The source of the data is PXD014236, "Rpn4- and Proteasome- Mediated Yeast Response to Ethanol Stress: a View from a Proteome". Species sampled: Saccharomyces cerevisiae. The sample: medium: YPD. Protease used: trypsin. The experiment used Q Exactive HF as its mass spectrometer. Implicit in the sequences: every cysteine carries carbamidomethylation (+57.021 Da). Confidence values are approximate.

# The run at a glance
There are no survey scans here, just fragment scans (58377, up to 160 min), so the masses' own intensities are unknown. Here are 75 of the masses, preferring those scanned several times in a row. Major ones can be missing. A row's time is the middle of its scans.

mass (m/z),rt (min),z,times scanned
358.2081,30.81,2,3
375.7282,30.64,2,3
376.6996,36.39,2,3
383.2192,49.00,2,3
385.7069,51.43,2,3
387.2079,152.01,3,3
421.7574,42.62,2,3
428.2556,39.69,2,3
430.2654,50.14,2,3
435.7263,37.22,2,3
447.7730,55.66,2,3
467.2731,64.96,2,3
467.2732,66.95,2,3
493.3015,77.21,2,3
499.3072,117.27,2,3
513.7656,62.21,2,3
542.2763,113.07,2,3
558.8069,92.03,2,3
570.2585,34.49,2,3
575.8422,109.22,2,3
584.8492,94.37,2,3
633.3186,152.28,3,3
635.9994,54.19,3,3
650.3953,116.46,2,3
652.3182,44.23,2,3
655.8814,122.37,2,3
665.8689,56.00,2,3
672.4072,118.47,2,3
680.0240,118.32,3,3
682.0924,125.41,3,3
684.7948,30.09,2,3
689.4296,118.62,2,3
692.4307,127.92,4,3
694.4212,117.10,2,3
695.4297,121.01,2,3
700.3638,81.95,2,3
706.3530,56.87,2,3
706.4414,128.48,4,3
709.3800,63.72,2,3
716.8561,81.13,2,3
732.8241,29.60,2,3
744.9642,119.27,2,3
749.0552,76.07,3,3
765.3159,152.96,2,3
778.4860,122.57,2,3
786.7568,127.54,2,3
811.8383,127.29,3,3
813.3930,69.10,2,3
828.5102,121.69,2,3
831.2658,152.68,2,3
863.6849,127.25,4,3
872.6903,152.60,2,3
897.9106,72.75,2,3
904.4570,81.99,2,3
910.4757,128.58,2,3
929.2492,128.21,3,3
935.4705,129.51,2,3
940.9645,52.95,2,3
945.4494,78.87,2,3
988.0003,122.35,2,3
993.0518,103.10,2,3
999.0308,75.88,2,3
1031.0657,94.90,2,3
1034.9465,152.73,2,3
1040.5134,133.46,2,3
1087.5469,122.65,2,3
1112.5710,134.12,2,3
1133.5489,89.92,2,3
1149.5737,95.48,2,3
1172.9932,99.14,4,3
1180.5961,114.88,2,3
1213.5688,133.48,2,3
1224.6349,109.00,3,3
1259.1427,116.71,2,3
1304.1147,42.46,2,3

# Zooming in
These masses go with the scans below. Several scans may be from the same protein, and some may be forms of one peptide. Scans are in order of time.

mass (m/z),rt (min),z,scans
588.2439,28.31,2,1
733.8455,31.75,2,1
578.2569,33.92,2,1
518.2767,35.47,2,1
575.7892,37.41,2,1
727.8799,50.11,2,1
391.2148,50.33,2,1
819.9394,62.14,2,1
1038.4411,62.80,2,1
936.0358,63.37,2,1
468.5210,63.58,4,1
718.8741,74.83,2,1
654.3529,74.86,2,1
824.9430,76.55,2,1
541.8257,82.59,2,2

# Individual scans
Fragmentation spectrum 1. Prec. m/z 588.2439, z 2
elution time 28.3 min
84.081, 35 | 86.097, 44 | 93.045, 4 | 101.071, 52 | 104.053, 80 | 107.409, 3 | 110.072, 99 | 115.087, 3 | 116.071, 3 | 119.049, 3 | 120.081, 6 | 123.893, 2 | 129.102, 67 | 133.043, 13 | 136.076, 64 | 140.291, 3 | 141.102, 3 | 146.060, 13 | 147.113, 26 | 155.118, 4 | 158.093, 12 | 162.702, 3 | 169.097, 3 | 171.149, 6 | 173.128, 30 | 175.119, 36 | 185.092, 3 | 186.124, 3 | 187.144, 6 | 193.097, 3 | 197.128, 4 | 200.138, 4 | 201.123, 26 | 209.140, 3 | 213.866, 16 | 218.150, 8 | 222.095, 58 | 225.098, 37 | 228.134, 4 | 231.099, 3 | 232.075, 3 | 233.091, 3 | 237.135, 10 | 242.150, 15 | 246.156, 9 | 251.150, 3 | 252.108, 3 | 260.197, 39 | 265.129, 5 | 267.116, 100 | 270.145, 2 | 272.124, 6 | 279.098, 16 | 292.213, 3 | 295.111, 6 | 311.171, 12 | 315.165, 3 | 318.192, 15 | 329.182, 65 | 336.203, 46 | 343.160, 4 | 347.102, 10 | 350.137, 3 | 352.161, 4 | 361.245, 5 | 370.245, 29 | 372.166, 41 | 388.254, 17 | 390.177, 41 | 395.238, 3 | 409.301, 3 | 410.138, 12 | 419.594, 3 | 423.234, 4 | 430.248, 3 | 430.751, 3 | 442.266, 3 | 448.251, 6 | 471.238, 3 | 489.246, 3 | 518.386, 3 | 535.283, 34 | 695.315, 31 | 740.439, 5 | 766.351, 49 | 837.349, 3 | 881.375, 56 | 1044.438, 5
Possible sequences:
* MYDACSTTAR	high, 99%
Protein: Ketol-acid reductoisomerase, mitochondrial (ILV5, P06168)
Peak assignments: 104.053 Imm-M | 133.043 Imm-C(cam) | 136.076 Imm-Y | 158.093 y1-NH3 | 175.119 y1 | 246.156 y2 | 267.116 a2 | 295.111 b2 | 347.102 int(DAC) | 350.137 int(YDA) | 410.138 b3 | 448.251 y4 | 535.283 y5 | 695.315 y6 | 766.351 y7 | 881.375 y8 | 1044.438 y9

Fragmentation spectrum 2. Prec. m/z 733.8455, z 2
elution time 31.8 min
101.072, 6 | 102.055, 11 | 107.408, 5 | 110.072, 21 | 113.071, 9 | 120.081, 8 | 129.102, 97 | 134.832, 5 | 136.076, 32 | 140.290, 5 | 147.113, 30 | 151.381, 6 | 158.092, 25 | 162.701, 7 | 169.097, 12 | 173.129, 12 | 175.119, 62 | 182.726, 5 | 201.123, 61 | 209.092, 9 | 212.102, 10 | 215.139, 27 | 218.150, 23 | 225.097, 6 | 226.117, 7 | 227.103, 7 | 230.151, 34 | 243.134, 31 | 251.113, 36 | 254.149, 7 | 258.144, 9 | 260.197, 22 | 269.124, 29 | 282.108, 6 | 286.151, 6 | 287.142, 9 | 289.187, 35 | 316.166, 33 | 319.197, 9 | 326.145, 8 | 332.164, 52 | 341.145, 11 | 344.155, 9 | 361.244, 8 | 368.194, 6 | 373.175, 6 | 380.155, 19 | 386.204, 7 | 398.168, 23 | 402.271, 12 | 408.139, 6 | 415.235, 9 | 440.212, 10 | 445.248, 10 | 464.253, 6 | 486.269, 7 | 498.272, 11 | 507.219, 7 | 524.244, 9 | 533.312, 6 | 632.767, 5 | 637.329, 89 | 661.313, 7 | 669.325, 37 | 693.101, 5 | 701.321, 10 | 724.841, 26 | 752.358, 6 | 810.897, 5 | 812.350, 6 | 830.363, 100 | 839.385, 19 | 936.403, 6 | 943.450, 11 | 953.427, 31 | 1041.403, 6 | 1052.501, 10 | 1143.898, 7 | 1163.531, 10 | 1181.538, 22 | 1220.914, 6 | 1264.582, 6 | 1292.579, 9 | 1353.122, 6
Possible sequences:
* EREVNSDLYGER	high, 99%
Protein: Ketol-acid reductoisomerase, mitochondrial (ILV5, P06168)
Peak assignments: 102.055 a1 | 136.076 Imm-Y | 158.092 y1-NH3 | 175.119 y1 | 269.124 b2-NH3 | 286.151 b2 | 344.155 y3-NH3 | 398.168 b3-NH3 | 507.219 y4-NH3 | 524.244 y4 | 637.329 y5 | 669.325 y11²⁺ | 724.841 prec-H2O²⁺ | 752.358 y6 | 812.350 b7-H2O | 830.363 b7 | 839.385 y7 | 936.403 y8-NH3 | 943.450 b8 | 953.427 y8 | 1052.501 y9 | 1163.531 b10 | 1181.538 y10 | 1264.582 a11 | 1292.579 b11

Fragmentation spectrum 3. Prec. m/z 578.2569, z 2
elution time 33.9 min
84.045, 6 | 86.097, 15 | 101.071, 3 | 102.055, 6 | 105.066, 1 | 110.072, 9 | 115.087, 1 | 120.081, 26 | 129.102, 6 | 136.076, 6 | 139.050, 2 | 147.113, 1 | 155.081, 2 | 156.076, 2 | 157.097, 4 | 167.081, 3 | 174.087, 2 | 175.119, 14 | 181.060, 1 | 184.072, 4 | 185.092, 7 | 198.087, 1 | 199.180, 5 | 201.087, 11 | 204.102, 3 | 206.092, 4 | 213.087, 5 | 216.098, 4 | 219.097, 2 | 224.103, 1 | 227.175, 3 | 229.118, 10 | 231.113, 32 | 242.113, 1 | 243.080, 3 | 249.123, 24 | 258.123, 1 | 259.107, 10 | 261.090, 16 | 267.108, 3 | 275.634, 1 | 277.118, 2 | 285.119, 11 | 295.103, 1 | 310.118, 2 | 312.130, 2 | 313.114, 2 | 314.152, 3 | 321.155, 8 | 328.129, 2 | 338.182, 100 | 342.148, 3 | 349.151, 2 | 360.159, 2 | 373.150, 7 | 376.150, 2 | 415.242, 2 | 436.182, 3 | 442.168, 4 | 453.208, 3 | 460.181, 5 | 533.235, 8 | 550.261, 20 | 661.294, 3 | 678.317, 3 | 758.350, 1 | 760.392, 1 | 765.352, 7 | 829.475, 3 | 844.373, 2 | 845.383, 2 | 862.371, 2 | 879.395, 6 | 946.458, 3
Possible sequences:
* EFNSQPDYR	high, 99%
Protein: Ketol-acid reductoisomerase, mitochondrial (ILV5, P06168)
Peak assignments: 84.045 Imm-E-H2O | 101.071 Imm-Q | 102.055 a1 | 120.081 Imm-F | 136.076 Imm-Y | 175.119 y1 | 185.092 int(PD-CO) | 198.087 int(SQ-H2O) | 213.087 int(PD) | 216.098 int(SQ) | 249.123 a2 | 259.107 b2-H2O | 275.634 y4²⁺ | 277.118 b2 | 321.155 y2-NH3 | 338.182 y2 | 349.151 int(FNS) | 373.150 b3-H2O | 376.150 int(PDY) | 436.182 y3-NH3 | 453.208 y3 | 460.181 b4-H2O | 533.235 y4-NH3 | 550.261 y4 | 661.294 y5-NH3 | 678.317 y5 | 765.352 y6 | 862.371 y7-NH3 | 879.395 y7

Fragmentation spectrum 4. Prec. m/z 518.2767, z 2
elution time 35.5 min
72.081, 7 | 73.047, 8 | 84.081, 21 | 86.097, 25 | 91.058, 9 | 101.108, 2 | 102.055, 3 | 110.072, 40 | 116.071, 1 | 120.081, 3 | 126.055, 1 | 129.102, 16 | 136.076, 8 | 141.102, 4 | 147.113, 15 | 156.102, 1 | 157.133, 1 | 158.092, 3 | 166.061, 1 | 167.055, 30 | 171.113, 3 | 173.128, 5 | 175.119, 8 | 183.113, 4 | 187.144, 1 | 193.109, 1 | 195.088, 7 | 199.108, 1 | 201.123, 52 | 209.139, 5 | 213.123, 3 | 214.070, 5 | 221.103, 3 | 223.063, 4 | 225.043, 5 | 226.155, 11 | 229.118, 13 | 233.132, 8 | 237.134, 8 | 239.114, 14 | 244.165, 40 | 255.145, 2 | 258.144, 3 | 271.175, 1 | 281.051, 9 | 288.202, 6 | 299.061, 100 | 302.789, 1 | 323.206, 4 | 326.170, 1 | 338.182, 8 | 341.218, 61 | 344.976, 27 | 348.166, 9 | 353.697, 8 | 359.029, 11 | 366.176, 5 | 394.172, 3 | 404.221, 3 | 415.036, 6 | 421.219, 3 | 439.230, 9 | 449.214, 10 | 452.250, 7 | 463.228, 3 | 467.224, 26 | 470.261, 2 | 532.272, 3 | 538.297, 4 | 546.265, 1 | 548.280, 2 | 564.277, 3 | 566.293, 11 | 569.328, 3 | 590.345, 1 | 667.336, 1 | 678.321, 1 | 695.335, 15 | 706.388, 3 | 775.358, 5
Possible sequences:
* DLTHVEPPK	high, 99%
Protein: Ketol-acid reductoisomerase, mitochondrial (ILV5, P06168)
Peak assignments: 72.081 Imm-V | 84.081 Imm-K-NH3 | 86.097 Imm-L/I | 101.108 Imm-K | 102.055 Imm-E | 110.072 Imm-H | 129.102 y1-H2O | 147.113 y1 | 201.123 a2 | 209.139 int(HV-CO) | 221.103 int(TH-H2O) | 226.155 y2-H2O | 229.118 b2 | 237.134 int(HV) | 239.114 int(TH) | 244.165 y2 | 323.206 y3-H2O | 326.170 int(VEP) | 338.182 int(THV) | 341.218 y3 | 348.166 int(HVE-H2O) | 353.697 y6²⁺ | 366.176 int(HVE) | 404.221 y7²⁺ | 439.230 a4 | 449.214 b4-H2O | 452.250 y4-H2O | 463.228 int(HVEP) | 467.224 b4 | 470.261 y4 | 538.297 a5 | 548.280 b5-H2O | 566.293 b5 | 569.328 y5 | 667.336 a6 | 695.335 b6 | 706.388 y6

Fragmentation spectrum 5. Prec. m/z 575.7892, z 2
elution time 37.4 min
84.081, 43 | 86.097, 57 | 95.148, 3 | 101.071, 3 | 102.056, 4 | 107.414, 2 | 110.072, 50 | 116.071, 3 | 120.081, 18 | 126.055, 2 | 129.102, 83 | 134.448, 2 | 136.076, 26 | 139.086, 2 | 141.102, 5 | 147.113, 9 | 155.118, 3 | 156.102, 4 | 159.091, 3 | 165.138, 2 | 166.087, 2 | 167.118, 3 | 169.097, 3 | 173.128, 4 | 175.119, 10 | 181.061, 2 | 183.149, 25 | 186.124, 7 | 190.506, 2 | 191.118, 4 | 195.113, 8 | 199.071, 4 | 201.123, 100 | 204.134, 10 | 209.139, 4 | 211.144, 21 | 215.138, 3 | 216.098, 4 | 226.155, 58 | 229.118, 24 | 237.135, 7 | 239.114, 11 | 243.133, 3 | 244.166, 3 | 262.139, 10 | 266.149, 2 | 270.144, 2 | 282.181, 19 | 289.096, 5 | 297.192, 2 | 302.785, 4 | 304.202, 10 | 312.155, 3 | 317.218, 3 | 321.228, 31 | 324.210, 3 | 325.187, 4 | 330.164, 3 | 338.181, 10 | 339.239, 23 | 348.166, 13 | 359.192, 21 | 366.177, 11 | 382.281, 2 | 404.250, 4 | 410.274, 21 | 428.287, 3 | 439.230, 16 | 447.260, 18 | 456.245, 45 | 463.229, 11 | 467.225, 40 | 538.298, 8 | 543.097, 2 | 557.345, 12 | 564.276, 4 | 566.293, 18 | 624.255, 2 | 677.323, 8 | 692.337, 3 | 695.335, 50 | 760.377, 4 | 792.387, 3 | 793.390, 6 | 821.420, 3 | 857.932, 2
Relative to scan 4, this peptide measures about 115.03 Da heavier. Recurring here: that scan's b2, b4, b5 and b6. Moved by the same mass: scan 4's y1 to 262.139 (y2 here), y2 to 359.192 (y3 here), y3 to 456.245 (y4 here), y6 to 821.420 (y7 here).
Possible sequences:
* DLTHVEPPKD	high, 99%
Protein: Ketol-acid reductoisomerase, mitochondrial (ILV5, P06168)
Peak assignments: 84.081 Imm-K-NH3 | 86.097 Imm-L/I | 102.056 Imm-E | 110.072 Imm-H | 167.118 int(PP-CO) | 195.113 int(PP) | 201.123 a2 | 209.139 int(HV-CO) | 215.138 int(LT) | 226.155 int(PK) | 229.118 b2 | 237.135 int(HV) | 239.114 int(TH) | 262.139 y2 | 312.155 b3-H2O | 330.164 b3 | 338.181 int(THV) | 348.166 int(HVE-H2O) | 359.192 y3 | 366.177 int(HVE) | 439.230 a4 | 456.245 y4 | 463.229 int(HVEP) | 467.225 b4 | 538.298 a5 | 566.293 b5 | 677.323 b6-H2O | 695.335 b6 | 792.387 b7 | 821.420 y7

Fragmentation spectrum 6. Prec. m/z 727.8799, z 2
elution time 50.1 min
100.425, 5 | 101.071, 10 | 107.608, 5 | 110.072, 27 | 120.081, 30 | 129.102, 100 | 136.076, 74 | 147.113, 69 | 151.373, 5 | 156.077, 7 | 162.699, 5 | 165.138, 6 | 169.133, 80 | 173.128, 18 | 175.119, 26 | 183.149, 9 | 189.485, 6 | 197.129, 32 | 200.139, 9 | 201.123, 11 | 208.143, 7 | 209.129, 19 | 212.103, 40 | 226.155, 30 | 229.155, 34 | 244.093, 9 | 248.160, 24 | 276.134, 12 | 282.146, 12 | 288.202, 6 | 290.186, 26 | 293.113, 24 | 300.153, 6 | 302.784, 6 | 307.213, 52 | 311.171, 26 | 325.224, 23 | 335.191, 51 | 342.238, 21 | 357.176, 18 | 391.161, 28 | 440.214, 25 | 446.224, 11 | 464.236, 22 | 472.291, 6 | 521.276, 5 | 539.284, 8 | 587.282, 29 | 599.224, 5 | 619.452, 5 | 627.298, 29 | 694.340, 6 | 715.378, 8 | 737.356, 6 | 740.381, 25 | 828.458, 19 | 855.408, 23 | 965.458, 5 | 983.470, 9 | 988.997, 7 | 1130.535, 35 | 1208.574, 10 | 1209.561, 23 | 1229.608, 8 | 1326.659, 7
Possible sequences:
* KPVFQDLYESTK	high, 99%
Protein: Ketol-acid reductoisomerase, mitochondrial (ILV5, P06168)
Peak assignments: 101.071 Imm-Q | 120.081 Imm-F | 129.102 y1-H2O | 136.076 Imm-Y | 147.113 y1 | 169.133 int(PV-CO) | 197.129 int(PV) | 208.143 b2-H2O | 209.129 b2-NH3 | 226.155 b2 | 244.093 int(QD) | 248.160 y2 | 276.134 int(FQ) | 293.113 int(YE) | 307.213 b3-H2O | 325.224 b3 | 335.191 y3 | 357.176 int(QDL) | 391.161 int(FQD) | 446.224 y4-H2O | 464.236 y4 | 472.291 b4 | 587.282 int(PVFQD) | 627.298 y5 | 715.378 b6 | 740.381 y6 | 828.458 b7 | 855.408 y7 | 965.458 y8-H2O | 983.470 y8 | 1130.535 y9 | 1229.608 y10 | 1326.659 y11

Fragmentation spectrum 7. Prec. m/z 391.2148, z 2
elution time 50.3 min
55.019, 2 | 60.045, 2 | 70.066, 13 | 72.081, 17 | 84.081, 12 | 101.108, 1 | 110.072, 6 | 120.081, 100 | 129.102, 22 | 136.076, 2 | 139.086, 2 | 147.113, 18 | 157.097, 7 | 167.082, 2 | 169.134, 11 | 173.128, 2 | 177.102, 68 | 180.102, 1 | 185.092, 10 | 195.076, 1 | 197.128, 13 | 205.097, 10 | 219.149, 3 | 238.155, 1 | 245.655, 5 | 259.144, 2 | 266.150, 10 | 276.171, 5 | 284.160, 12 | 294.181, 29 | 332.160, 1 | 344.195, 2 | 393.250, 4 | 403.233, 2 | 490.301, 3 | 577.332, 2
Possible sequences:
* GFSPVFK	high, 99%
Protein: Ketol-acid reductoisomerase, mitochondrial (ILV5, P06168)
Peak assignments: 60.045 Imm-S | 70.066 Imm-P | 72.081 Imm-V | 84.081 Imm-K-NH3 | 101.108 Imm-K | 120.081 Imm-F | 129.102 y1-H2O | 147.113 y1 | 157.097 int(SP-CO) | 167.082 int(SP-H2O) | 169.134 int(PV-CO) | 177.102 a2 | 185.092 int(SP) | 197.128 int(PV) | 205.097 b2 | 245.655 y4²⁺ | 266.150 int(SPV-H2O) | 276.171 y2-H2O | 284.160 int(SPV) | 294.181 y2 | 332.160 int(FSP) | 344.195 int(PVF) | 393.250 y3 | 490.301 y4 | 577.332 y5

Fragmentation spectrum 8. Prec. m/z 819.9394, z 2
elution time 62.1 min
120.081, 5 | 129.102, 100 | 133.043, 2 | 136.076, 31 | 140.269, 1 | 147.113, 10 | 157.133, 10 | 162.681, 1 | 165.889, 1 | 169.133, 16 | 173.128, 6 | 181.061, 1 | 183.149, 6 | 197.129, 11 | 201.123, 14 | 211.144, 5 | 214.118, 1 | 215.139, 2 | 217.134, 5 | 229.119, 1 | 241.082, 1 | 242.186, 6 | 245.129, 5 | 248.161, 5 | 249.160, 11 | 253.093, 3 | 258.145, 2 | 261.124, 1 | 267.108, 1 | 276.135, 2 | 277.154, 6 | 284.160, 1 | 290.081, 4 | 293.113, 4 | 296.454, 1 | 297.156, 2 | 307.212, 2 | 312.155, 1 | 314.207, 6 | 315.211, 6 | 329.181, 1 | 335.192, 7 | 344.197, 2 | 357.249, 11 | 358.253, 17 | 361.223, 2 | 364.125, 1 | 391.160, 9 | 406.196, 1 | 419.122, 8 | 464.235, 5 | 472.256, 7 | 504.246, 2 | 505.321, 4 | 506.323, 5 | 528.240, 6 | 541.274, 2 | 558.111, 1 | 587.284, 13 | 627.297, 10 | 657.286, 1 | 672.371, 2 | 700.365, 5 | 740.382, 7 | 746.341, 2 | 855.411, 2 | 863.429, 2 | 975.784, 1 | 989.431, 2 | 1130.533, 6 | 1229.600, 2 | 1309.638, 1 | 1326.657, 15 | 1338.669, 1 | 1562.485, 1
Compared with scan 6, this peptide measures about 184.12 Da heavier. Shared peaks include scan 6's y3, y4, y5, y6, y7, y9, y10 and y11.
Possible sequences:
* ALKPVFQDLYESTK	high, 99%
Protein: Ketol-acid reductoisomerase, mitochondrial (ILV5, P06168)
Peak assignments: 120.081 Imm-F | 129.102 y1-H2O | 136.076 Imm-Y | 147.113 y1 | 157.133 a2 | 248.161 y2 | 335.192 y3 | 344.197 int(PVF) | 391.160 int(FQD) | 406.196 int(LYE) | 464.235 y4 | 472.256 int(PVFQ) | 504.246 int(FQDL) | 587.284 int(PVFQD) | 627.297 y5 | 700.365 int(PVFQDL) | 740.382 y6 | 855.411 y7 | 1130.533 y9 | 1229.600 y10 | 1309.638 y11-NH3 | 1326.657 y11

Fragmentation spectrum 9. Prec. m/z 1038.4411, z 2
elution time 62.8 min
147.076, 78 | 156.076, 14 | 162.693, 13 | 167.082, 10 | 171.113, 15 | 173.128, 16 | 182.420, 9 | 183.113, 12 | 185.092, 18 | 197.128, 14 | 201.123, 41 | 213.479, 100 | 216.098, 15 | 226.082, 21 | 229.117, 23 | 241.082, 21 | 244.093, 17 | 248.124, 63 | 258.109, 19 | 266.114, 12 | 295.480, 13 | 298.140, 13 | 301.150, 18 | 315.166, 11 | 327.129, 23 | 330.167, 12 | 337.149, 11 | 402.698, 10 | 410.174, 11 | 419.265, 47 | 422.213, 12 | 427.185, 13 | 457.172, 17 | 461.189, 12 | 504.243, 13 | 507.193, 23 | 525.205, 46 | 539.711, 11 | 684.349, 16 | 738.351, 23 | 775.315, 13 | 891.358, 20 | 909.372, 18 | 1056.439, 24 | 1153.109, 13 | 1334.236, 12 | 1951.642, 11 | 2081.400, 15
Possible sequences:
* ENGHSPSEAFNETVEEATQ	fairly high, 90%
Protein: Ketol-acid reductoisomerase, mitochondrial (ILV5, P06168)
Peak assignments: 147.076 y1 | 216.098 a2 | 226.082 b2-H2O | 244.093 b2 | 248.124 y2 | 301.150 y3-H2O | 330.167 int(ETV) | 507.193 b5-H2O | 525.205 b5 | 891.358 b9-H2O | 909.372 b9 | 1056.439 b10

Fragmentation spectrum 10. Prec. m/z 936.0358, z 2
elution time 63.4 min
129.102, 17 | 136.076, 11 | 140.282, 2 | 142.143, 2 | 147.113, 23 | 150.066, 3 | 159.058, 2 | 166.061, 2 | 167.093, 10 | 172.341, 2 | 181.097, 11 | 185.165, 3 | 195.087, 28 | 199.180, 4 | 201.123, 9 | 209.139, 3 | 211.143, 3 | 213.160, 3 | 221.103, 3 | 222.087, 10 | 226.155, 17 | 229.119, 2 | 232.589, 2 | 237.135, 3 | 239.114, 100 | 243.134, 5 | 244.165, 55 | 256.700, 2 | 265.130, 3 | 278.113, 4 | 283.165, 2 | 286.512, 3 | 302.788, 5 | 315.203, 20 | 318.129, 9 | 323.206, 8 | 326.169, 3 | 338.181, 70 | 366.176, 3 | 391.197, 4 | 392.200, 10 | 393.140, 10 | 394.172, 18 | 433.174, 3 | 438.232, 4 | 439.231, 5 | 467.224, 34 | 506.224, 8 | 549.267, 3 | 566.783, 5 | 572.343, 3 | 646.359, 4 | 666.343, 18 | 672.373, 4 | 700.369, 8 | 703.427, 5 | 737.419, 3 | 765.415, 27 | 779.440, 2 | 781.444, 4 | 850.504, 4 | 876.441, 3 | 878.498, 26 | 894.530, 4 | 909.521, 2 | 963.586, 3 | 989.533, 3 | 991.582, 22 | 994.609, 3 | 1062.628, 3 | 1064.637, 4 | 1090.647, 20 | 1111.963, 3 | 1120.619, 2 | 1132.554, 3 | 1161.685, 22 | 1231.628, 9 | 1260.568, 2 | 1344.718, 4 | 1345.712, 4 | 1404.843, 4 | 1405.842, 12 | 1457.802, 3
Possible sequences:
* THVEPPKDLDVILVAPK	high, 99%
Protein: Ketol-acid reductoisomerase, mitochondrial (ILV5, P06168)
Peak assignments: 129.102 y1-H2O | 147.113 y1 | 185.165 int(VI-CO) | 201.123 int(VE-CO) | 209.139 int(HV-CO) | 213.160 int(VI) | 221.103 b2-H2O | 226.155 y2-H2O | 229.119 int(VE) | 237.135 int(HV) | 239.114 b2 | 244.165 y2 | 315.203 y3 | 323.206 int(PPK) | 326.169 int(VEP) | 338.181 b3 | 366.176 int(HVE) | 438.232 int(PPKD) | 439.231 a4 | 467.224 b4 | 566.783 b10²⁺ | 666.343 int(PPKDLD) | 1064.637 y10-H2O | 1132.554 b10 | 1231.628 b11 | 1344.718 b12 | 1345.712 b12 iso1 | 1404.843 y13 | 1457.802 b13

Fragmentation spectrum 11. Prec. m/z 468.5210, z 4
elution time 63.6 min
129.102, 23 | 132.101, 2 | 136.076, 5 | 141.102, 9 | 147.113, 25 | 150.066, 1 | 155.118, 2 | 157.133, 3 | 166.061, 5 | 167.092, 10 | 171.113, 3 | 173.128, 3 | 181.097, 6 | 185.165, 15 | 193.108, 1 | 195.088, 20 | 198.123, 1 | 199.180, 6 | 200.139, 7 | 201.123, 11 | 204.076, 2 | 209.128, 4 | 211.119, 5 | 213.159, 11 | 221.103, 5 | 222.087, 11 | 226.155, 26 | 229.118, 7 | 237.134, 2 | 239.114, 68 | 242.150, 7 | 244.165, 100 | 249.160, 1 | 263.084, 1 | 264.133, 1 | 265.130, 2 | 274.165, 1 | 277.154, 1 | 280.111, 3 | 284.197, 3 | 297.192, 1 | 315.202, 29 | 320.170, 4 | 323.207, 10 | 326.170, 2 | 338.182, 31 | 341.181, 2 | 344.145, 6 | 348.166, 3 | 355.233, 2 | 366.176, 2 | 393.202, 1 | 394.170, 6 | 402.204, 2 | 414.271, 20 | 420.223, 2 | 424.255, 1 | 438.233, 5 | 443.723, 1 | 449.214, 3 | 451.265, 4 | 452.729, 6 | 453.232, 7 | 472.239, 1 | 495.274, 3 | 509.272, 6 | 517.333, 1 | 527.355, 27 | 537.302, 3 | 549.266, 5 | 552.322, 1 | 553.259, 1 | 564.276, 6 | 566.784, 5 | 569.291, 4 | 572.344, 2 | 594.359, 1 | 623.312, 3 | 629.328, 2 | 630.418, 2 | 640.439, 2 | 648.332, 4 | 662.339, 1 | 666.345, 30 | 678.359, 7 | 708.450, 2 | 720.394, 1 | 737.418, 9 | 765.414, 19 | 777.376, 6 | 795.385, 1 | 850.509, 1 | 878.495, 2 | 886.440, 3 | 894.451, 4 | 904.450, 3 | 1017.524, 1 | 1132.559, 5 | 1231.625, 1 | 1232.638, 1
Same neutral mass as scan 10, in a different charge state and at about the same time. The peaks in common include scan 10's b2, b3, b10, b10²⁺, b11, y1, y2 and y3.
Possible sequences:
* THVEPPKDLDVILVAPK	high, 99%
Protein: Ketol-acid reductoisomerase, mitochondrial (ILV5, P06168)
Peak assignments: 129.102 y1-H2O | 147.113 y1 | 171.113 int(VA) | 185.165 int(VI-CO) | 201.123 int(VE-CO) | 211.119 a2 | 213.159 int(VI) | 221.103 b2-H2O | 226.155 y2-H2O | 229.118 int(VE) | 237.134 int(HV) | 239.114 b2 | 244.165 y2 | 284.197 int(LVA) | 297.192 y3-H2O | 315.202 y3 | 320.170 b3-H2O | 323.207 int(PPK) | 326.170 int(VEP) | 338.182 b3 | 341.181 int(PKD) | 344.145 int(DLD) | 348.166 int(HVE-H2O) | 366.176 int(HVE) | 414.271 y4 | 438.233 int(PPKD) | 443.723 b8-H2O²⁺ | 449.214 b4-H2O | 452.729 b8²⁺ | 472.239 int(KDLD) | 509.272 b9²⁺ | 527.355 y5 | 564.276 b5 | 566.784 b10²⁺ | 569.291 int(PKDLD) | 640.439 y6 | 666.345 int(PPKDLD) | 720.394 b13-H2O²⁺ | 886.440 b8-H2O | 904.450 b8 | 1132.559 b10 | 1231.625 b11 | 1232.638 b11 iso1

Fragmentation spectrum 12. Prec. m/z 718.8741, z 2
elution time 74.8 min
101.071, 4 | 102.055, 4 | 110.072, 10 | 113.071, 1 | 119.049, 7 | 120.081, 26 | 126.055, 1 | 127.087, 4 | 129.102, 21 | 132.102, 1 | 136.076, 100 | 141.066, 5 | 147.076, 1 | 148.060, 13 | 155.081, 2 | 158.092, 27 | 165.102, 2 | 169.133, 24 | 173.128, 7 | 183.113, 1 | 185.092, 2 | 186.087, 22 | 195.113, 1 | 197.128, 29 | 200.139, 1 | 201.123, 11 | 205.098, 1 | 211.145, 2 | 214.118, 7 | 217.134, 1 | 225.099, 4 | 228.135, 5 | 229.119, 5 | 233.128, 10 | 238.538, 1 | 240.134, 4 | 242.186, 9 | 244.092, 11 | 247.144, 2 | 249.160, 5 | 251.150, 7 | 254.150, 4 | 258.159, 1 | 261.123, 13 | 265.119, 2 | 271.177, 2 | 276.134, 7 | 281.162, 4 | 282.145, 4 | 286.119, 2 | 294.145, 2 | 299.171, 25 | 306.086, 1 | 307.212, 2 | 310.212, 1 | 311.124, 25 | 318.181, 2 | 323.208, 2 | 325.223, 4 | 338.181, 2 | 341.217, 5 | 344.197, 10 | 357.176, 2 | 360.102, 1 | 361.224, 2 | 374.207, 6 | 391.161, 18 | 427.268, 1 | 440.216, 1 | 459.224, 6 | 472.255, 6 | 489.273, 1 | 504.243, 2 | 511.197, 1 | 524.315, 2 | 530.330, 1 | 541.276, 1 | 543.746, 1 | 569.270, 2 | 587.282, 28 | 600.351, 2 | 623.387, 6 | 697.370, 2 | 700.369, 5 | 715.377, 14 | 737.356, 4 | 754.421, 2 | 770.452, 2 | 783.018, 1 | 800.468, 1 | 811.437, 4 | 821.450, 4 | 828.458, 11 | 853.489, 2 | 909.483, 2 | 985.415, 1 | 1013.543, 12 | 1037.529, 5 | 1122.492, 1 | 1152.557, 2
Possible sequences:
* NALKPVFQDLYE	high, 99%
Protein: Ketol-acid reductoisomerase, mitochondrial (ILV5, P06168)
Peak assignments: 101.071 Imm-Q | 102.055 Imm-E | 120.081 Imm-F | 136.076 Imm-Y | 148.060 y1 | 158.092 a2 | 186.087 b2 | 271.177 a3 | 281.162 b3-H2O | 282.145 b3-NH3 | 299.171 b3 | 311.124 y2 | 325.223 int(KPV) | 344.197 int(PVF) | 357.176 int(QDL) | 391.161 int(FQD) | 427.268 b4 | 472.255 int(PVFQ) | 504.243 int(FQDL) | 524.315 b5 | 587.282 int(PVFQD) | 623.387 b6 | 700.369 int(PVFQDL) | 770.452 b7 | 1013.543 b9

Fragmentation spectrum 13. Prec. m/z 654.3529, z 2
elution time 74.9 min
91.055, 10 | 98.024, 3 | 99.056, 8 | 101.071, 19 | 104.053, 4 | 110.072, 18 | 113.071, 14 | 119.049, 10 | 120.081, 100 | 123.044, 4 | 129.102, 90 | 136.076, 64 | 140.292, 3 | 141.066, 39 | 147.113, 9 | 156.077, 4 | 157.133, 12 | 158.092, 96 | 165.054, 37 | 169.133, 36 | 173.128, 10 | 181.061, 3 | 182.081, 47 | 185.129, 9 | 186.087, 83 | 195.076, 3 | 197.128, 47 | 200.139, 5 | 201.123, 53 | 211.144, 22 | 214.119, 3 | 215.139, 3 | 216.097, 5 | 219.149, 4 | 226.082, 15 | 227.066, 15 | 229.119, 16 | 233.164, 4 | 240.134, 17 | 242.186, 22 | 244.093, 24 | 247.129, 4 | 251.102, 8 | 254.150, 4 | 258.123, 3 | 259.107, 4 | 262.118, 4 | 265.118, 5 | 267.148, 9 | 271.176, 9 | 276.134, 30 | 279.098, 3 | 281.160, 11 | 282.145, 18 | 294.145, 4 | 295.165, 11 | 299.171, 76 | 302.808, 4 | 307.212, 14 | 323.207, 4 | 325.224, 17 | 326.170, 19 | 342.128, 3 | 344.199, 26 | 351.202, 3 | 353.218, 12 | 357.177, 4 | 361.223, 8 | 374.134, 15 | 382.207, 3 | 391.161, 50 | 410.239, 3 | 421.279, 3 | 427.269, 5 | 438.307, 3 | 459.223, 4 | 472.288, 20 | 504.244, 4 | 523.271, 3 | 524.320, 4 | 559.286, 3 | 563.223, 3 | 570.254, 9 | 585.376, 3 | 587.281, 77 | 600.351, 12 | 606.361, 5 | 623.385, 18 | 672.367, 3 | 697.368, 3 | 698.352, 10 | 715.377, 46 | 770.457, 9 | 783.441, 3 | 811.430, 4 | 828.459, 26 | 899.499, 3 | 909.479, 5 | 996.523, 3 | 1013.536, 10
Against scan 12, this peptide measures about 129.04 Da lighter. Shared peaks include that scan's b2, b3, b4, b5, b6, b7 and b9. Moved by the same mass: scan 12's y2 to 182.081 (y1 here).
Possible sequences:
* NALKPVFQDLY	high, 99%
Protein: Ketol-acid reductoisomerase, mitochondrial (ILV5, P06168)
Peak assignments: 101.071 Imm-Q | 120.081 Imm-F | 136.076 Imm-Y | 158.092 a2 | 182.081 y1 | 186.087 b2 | 254.150 b5-NH3²⁺ | 271.176 a3 | 281.160 b3-H2O | 282.145 b3-NH3 | 295.165 y2 | 299.171 b3 | 325.224 int(KPV) | 344.199 int(PVF) | 357.177 int(QDL) | 391.161 int(FQD) | 410.239 b4-NH3 | 427.269 b4 | 438.307 int(LKPV) | 472.288 int(KPVF) | 504.244 int(FQDL) | 524.320 b5 | 587.281 int(PVFQD) | 606.361 b6-NH3 | 623.385 b6 | 770.457 b7 | 996.523 b9-NH3 | 1013.536 b9

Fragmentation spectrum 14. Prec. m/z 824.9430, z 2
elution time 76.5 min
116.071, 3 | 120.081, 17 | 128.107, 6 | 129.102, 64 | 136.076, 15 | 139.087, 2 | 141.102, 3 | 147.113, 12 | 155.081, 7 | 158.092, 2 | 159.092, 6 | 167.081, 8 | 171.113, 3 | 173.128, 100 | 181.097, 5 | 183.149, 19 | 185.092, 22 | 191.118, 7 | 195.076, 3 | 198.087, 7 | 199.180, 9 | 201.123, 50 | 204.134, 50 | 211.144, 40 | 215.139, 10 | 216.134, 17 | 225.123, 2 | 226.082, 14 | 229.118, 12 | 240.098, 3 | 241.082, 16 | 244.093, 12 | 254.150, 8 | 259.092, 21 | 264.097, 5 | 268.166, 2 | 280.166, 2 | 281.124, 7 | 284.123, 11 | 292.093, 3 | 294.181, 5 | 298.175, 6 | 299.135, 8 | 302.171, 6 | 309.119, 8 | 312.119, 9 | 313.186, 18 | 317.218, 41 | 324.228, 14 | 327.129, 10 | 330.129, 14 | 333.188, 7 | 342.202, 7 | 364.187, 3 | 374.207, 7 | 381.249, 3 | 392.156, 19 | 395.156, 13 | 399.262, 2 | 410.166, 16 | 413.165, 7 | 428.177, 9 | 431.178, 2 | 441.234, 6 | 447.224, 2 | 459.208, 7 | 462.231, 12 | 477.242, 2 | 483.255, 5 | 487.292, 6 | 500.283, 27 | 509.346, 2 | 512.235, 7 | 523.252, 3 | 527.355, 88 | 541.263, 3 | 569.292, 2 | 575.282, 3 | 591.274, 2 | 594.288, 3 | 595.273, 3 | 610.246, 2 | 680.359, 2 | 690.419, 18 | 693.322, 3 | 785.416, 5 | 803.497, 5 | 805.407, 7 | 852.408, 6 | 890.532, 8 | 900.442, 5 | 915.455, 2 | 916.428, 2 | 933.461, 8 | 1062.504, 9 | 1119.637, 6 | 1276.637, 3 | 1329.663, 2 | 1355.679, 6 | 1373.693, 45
Possible sequences:
* TVEEATQSLYPLIGK	high, 99%
Protein: Ketol-acid reductoisomerase, mitochondrial (ILV5, P06168)
Peak assignments: 129.102 y1-H2O | 136.076 Imm-Y | 147.113 y1 | 173.128 a2 | 201.123 b2 | 204.134 y2 | 302.171 a3 | 312.119 int(EEA-H2O) | 317.218 y3 | 324.228 int(PLI) | 330.129 int(EEA) | 364.187 int(SLY) | 374.207 int(LYP) | 381.249 int(PLIG) | 431.178 int(EEAT) | 459.208 b4 | 487.292 int(LYPL) | 512.235 b5-H2O | 527.355 y5 | 690.419 y6 | 803.497 y7 | 890.532 y8 | 1119.637 y10

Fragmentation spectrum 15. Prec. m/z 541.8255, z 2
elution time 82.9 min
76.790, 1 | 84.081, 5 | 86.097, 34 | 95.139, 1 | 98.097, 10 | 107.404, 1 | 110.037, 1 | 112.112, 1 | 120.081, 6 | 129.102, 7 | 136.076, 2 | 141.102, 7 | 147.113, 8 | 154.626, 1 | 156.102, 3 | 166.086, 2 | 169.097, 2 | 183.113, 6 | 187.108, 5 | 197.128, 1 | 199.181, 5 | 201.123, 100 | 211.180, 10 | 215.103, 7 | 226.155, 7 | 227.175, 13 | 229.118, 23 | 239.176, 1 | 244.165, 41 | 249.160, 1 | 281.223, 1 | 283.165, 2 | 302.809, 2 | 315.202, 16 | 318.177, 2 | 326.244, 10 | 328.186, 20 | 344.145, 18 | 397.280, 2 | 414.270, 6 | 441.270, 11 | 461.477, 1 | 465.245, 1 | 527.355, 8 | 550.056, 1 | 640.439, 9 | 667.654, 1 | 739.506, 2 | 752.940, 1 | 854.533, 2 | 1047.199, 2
Compared with scan 11, the neutral mass is about 788.42 Da lighter. The peaks in common include scan 11's y1, y2, y3, y4, y5 and y6. Shifted by that mass: scan 11's b10 to 344.145 (b3 here).
Possible sequences:
* DLDVILVAPK	high, 99%
Protein: Ketol-acid reductoisomerase, mitochondrial (ILV5, P06168)
Peak assignments: 84.081 Imm-K-NH3 | 86.097 Imm-L/I | 129.102 y1-H2O | 141.102 int(AP-CO) | 147.113 y1 | 169.097 int(AP) | 187.108 int(DV-CO) | 199.181 int(IL-CO) | 201.123 a2 | 215.103 int(DV) | 226.155 y2-H2O | 227.175 int(IL) | 229.118 b2 | 244.165 y2 | 315.202 y3 | 326.244 int(VIL) | 328.186 int(LDV) | 344.145 b3 | 397.280 int(ILVA) | 414.270 y4 | 441.270 int(LDVI) | 527.355 y5 | 640.439 y6 | 739.506 y7 | 854.533 y8

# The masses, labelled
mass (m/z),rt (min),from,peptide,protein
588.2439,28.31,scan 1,MYDACSTTAR,ILV5
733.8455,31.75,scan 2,EREVNSDLYGER,ILV5
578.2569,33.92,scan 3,EFNSQPDYR,ILV5
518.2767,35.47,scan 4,DLTHVEPPK,ILV5
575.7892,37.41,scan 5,DLTHVEPPKD,ILV5
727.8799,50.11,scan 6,KPVFQDLYESTK,ILV5
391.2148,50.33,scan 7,GFSPVFK,ILV5
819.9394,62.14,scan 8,ALKPVFQDLYESTK,ILV5
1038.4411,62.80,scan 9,ENGHSPSEAFNETVEEATQ,ILV5
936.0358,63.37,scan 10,THVEPPKDLDVILVAPK,ILV5
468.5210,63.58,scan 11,THVEPPKDLDVILVAPK,ILV5
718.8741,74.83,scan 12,NALKPVFQDLYE,ILV5
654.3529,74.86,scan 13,NALKPVFQDLY,ILV5
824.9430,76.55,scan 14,TVEEATQSLYPLIGK,ILV5
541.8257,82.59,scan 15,DLDVILVAPK,ILV5

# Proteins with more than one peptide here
- Scans 1, 2, 3, 4, 5, 6, 7, 8, 9, 10, 11, 12, 13, 14 and 15: 14 peptides of Ketol-acid reductoisomerase, mitochondrial (ILV5, P06168). These scans cover residues 172-197, 249-260, 280-306, 312-321, 333-347 and 357-365 of its 395 residues.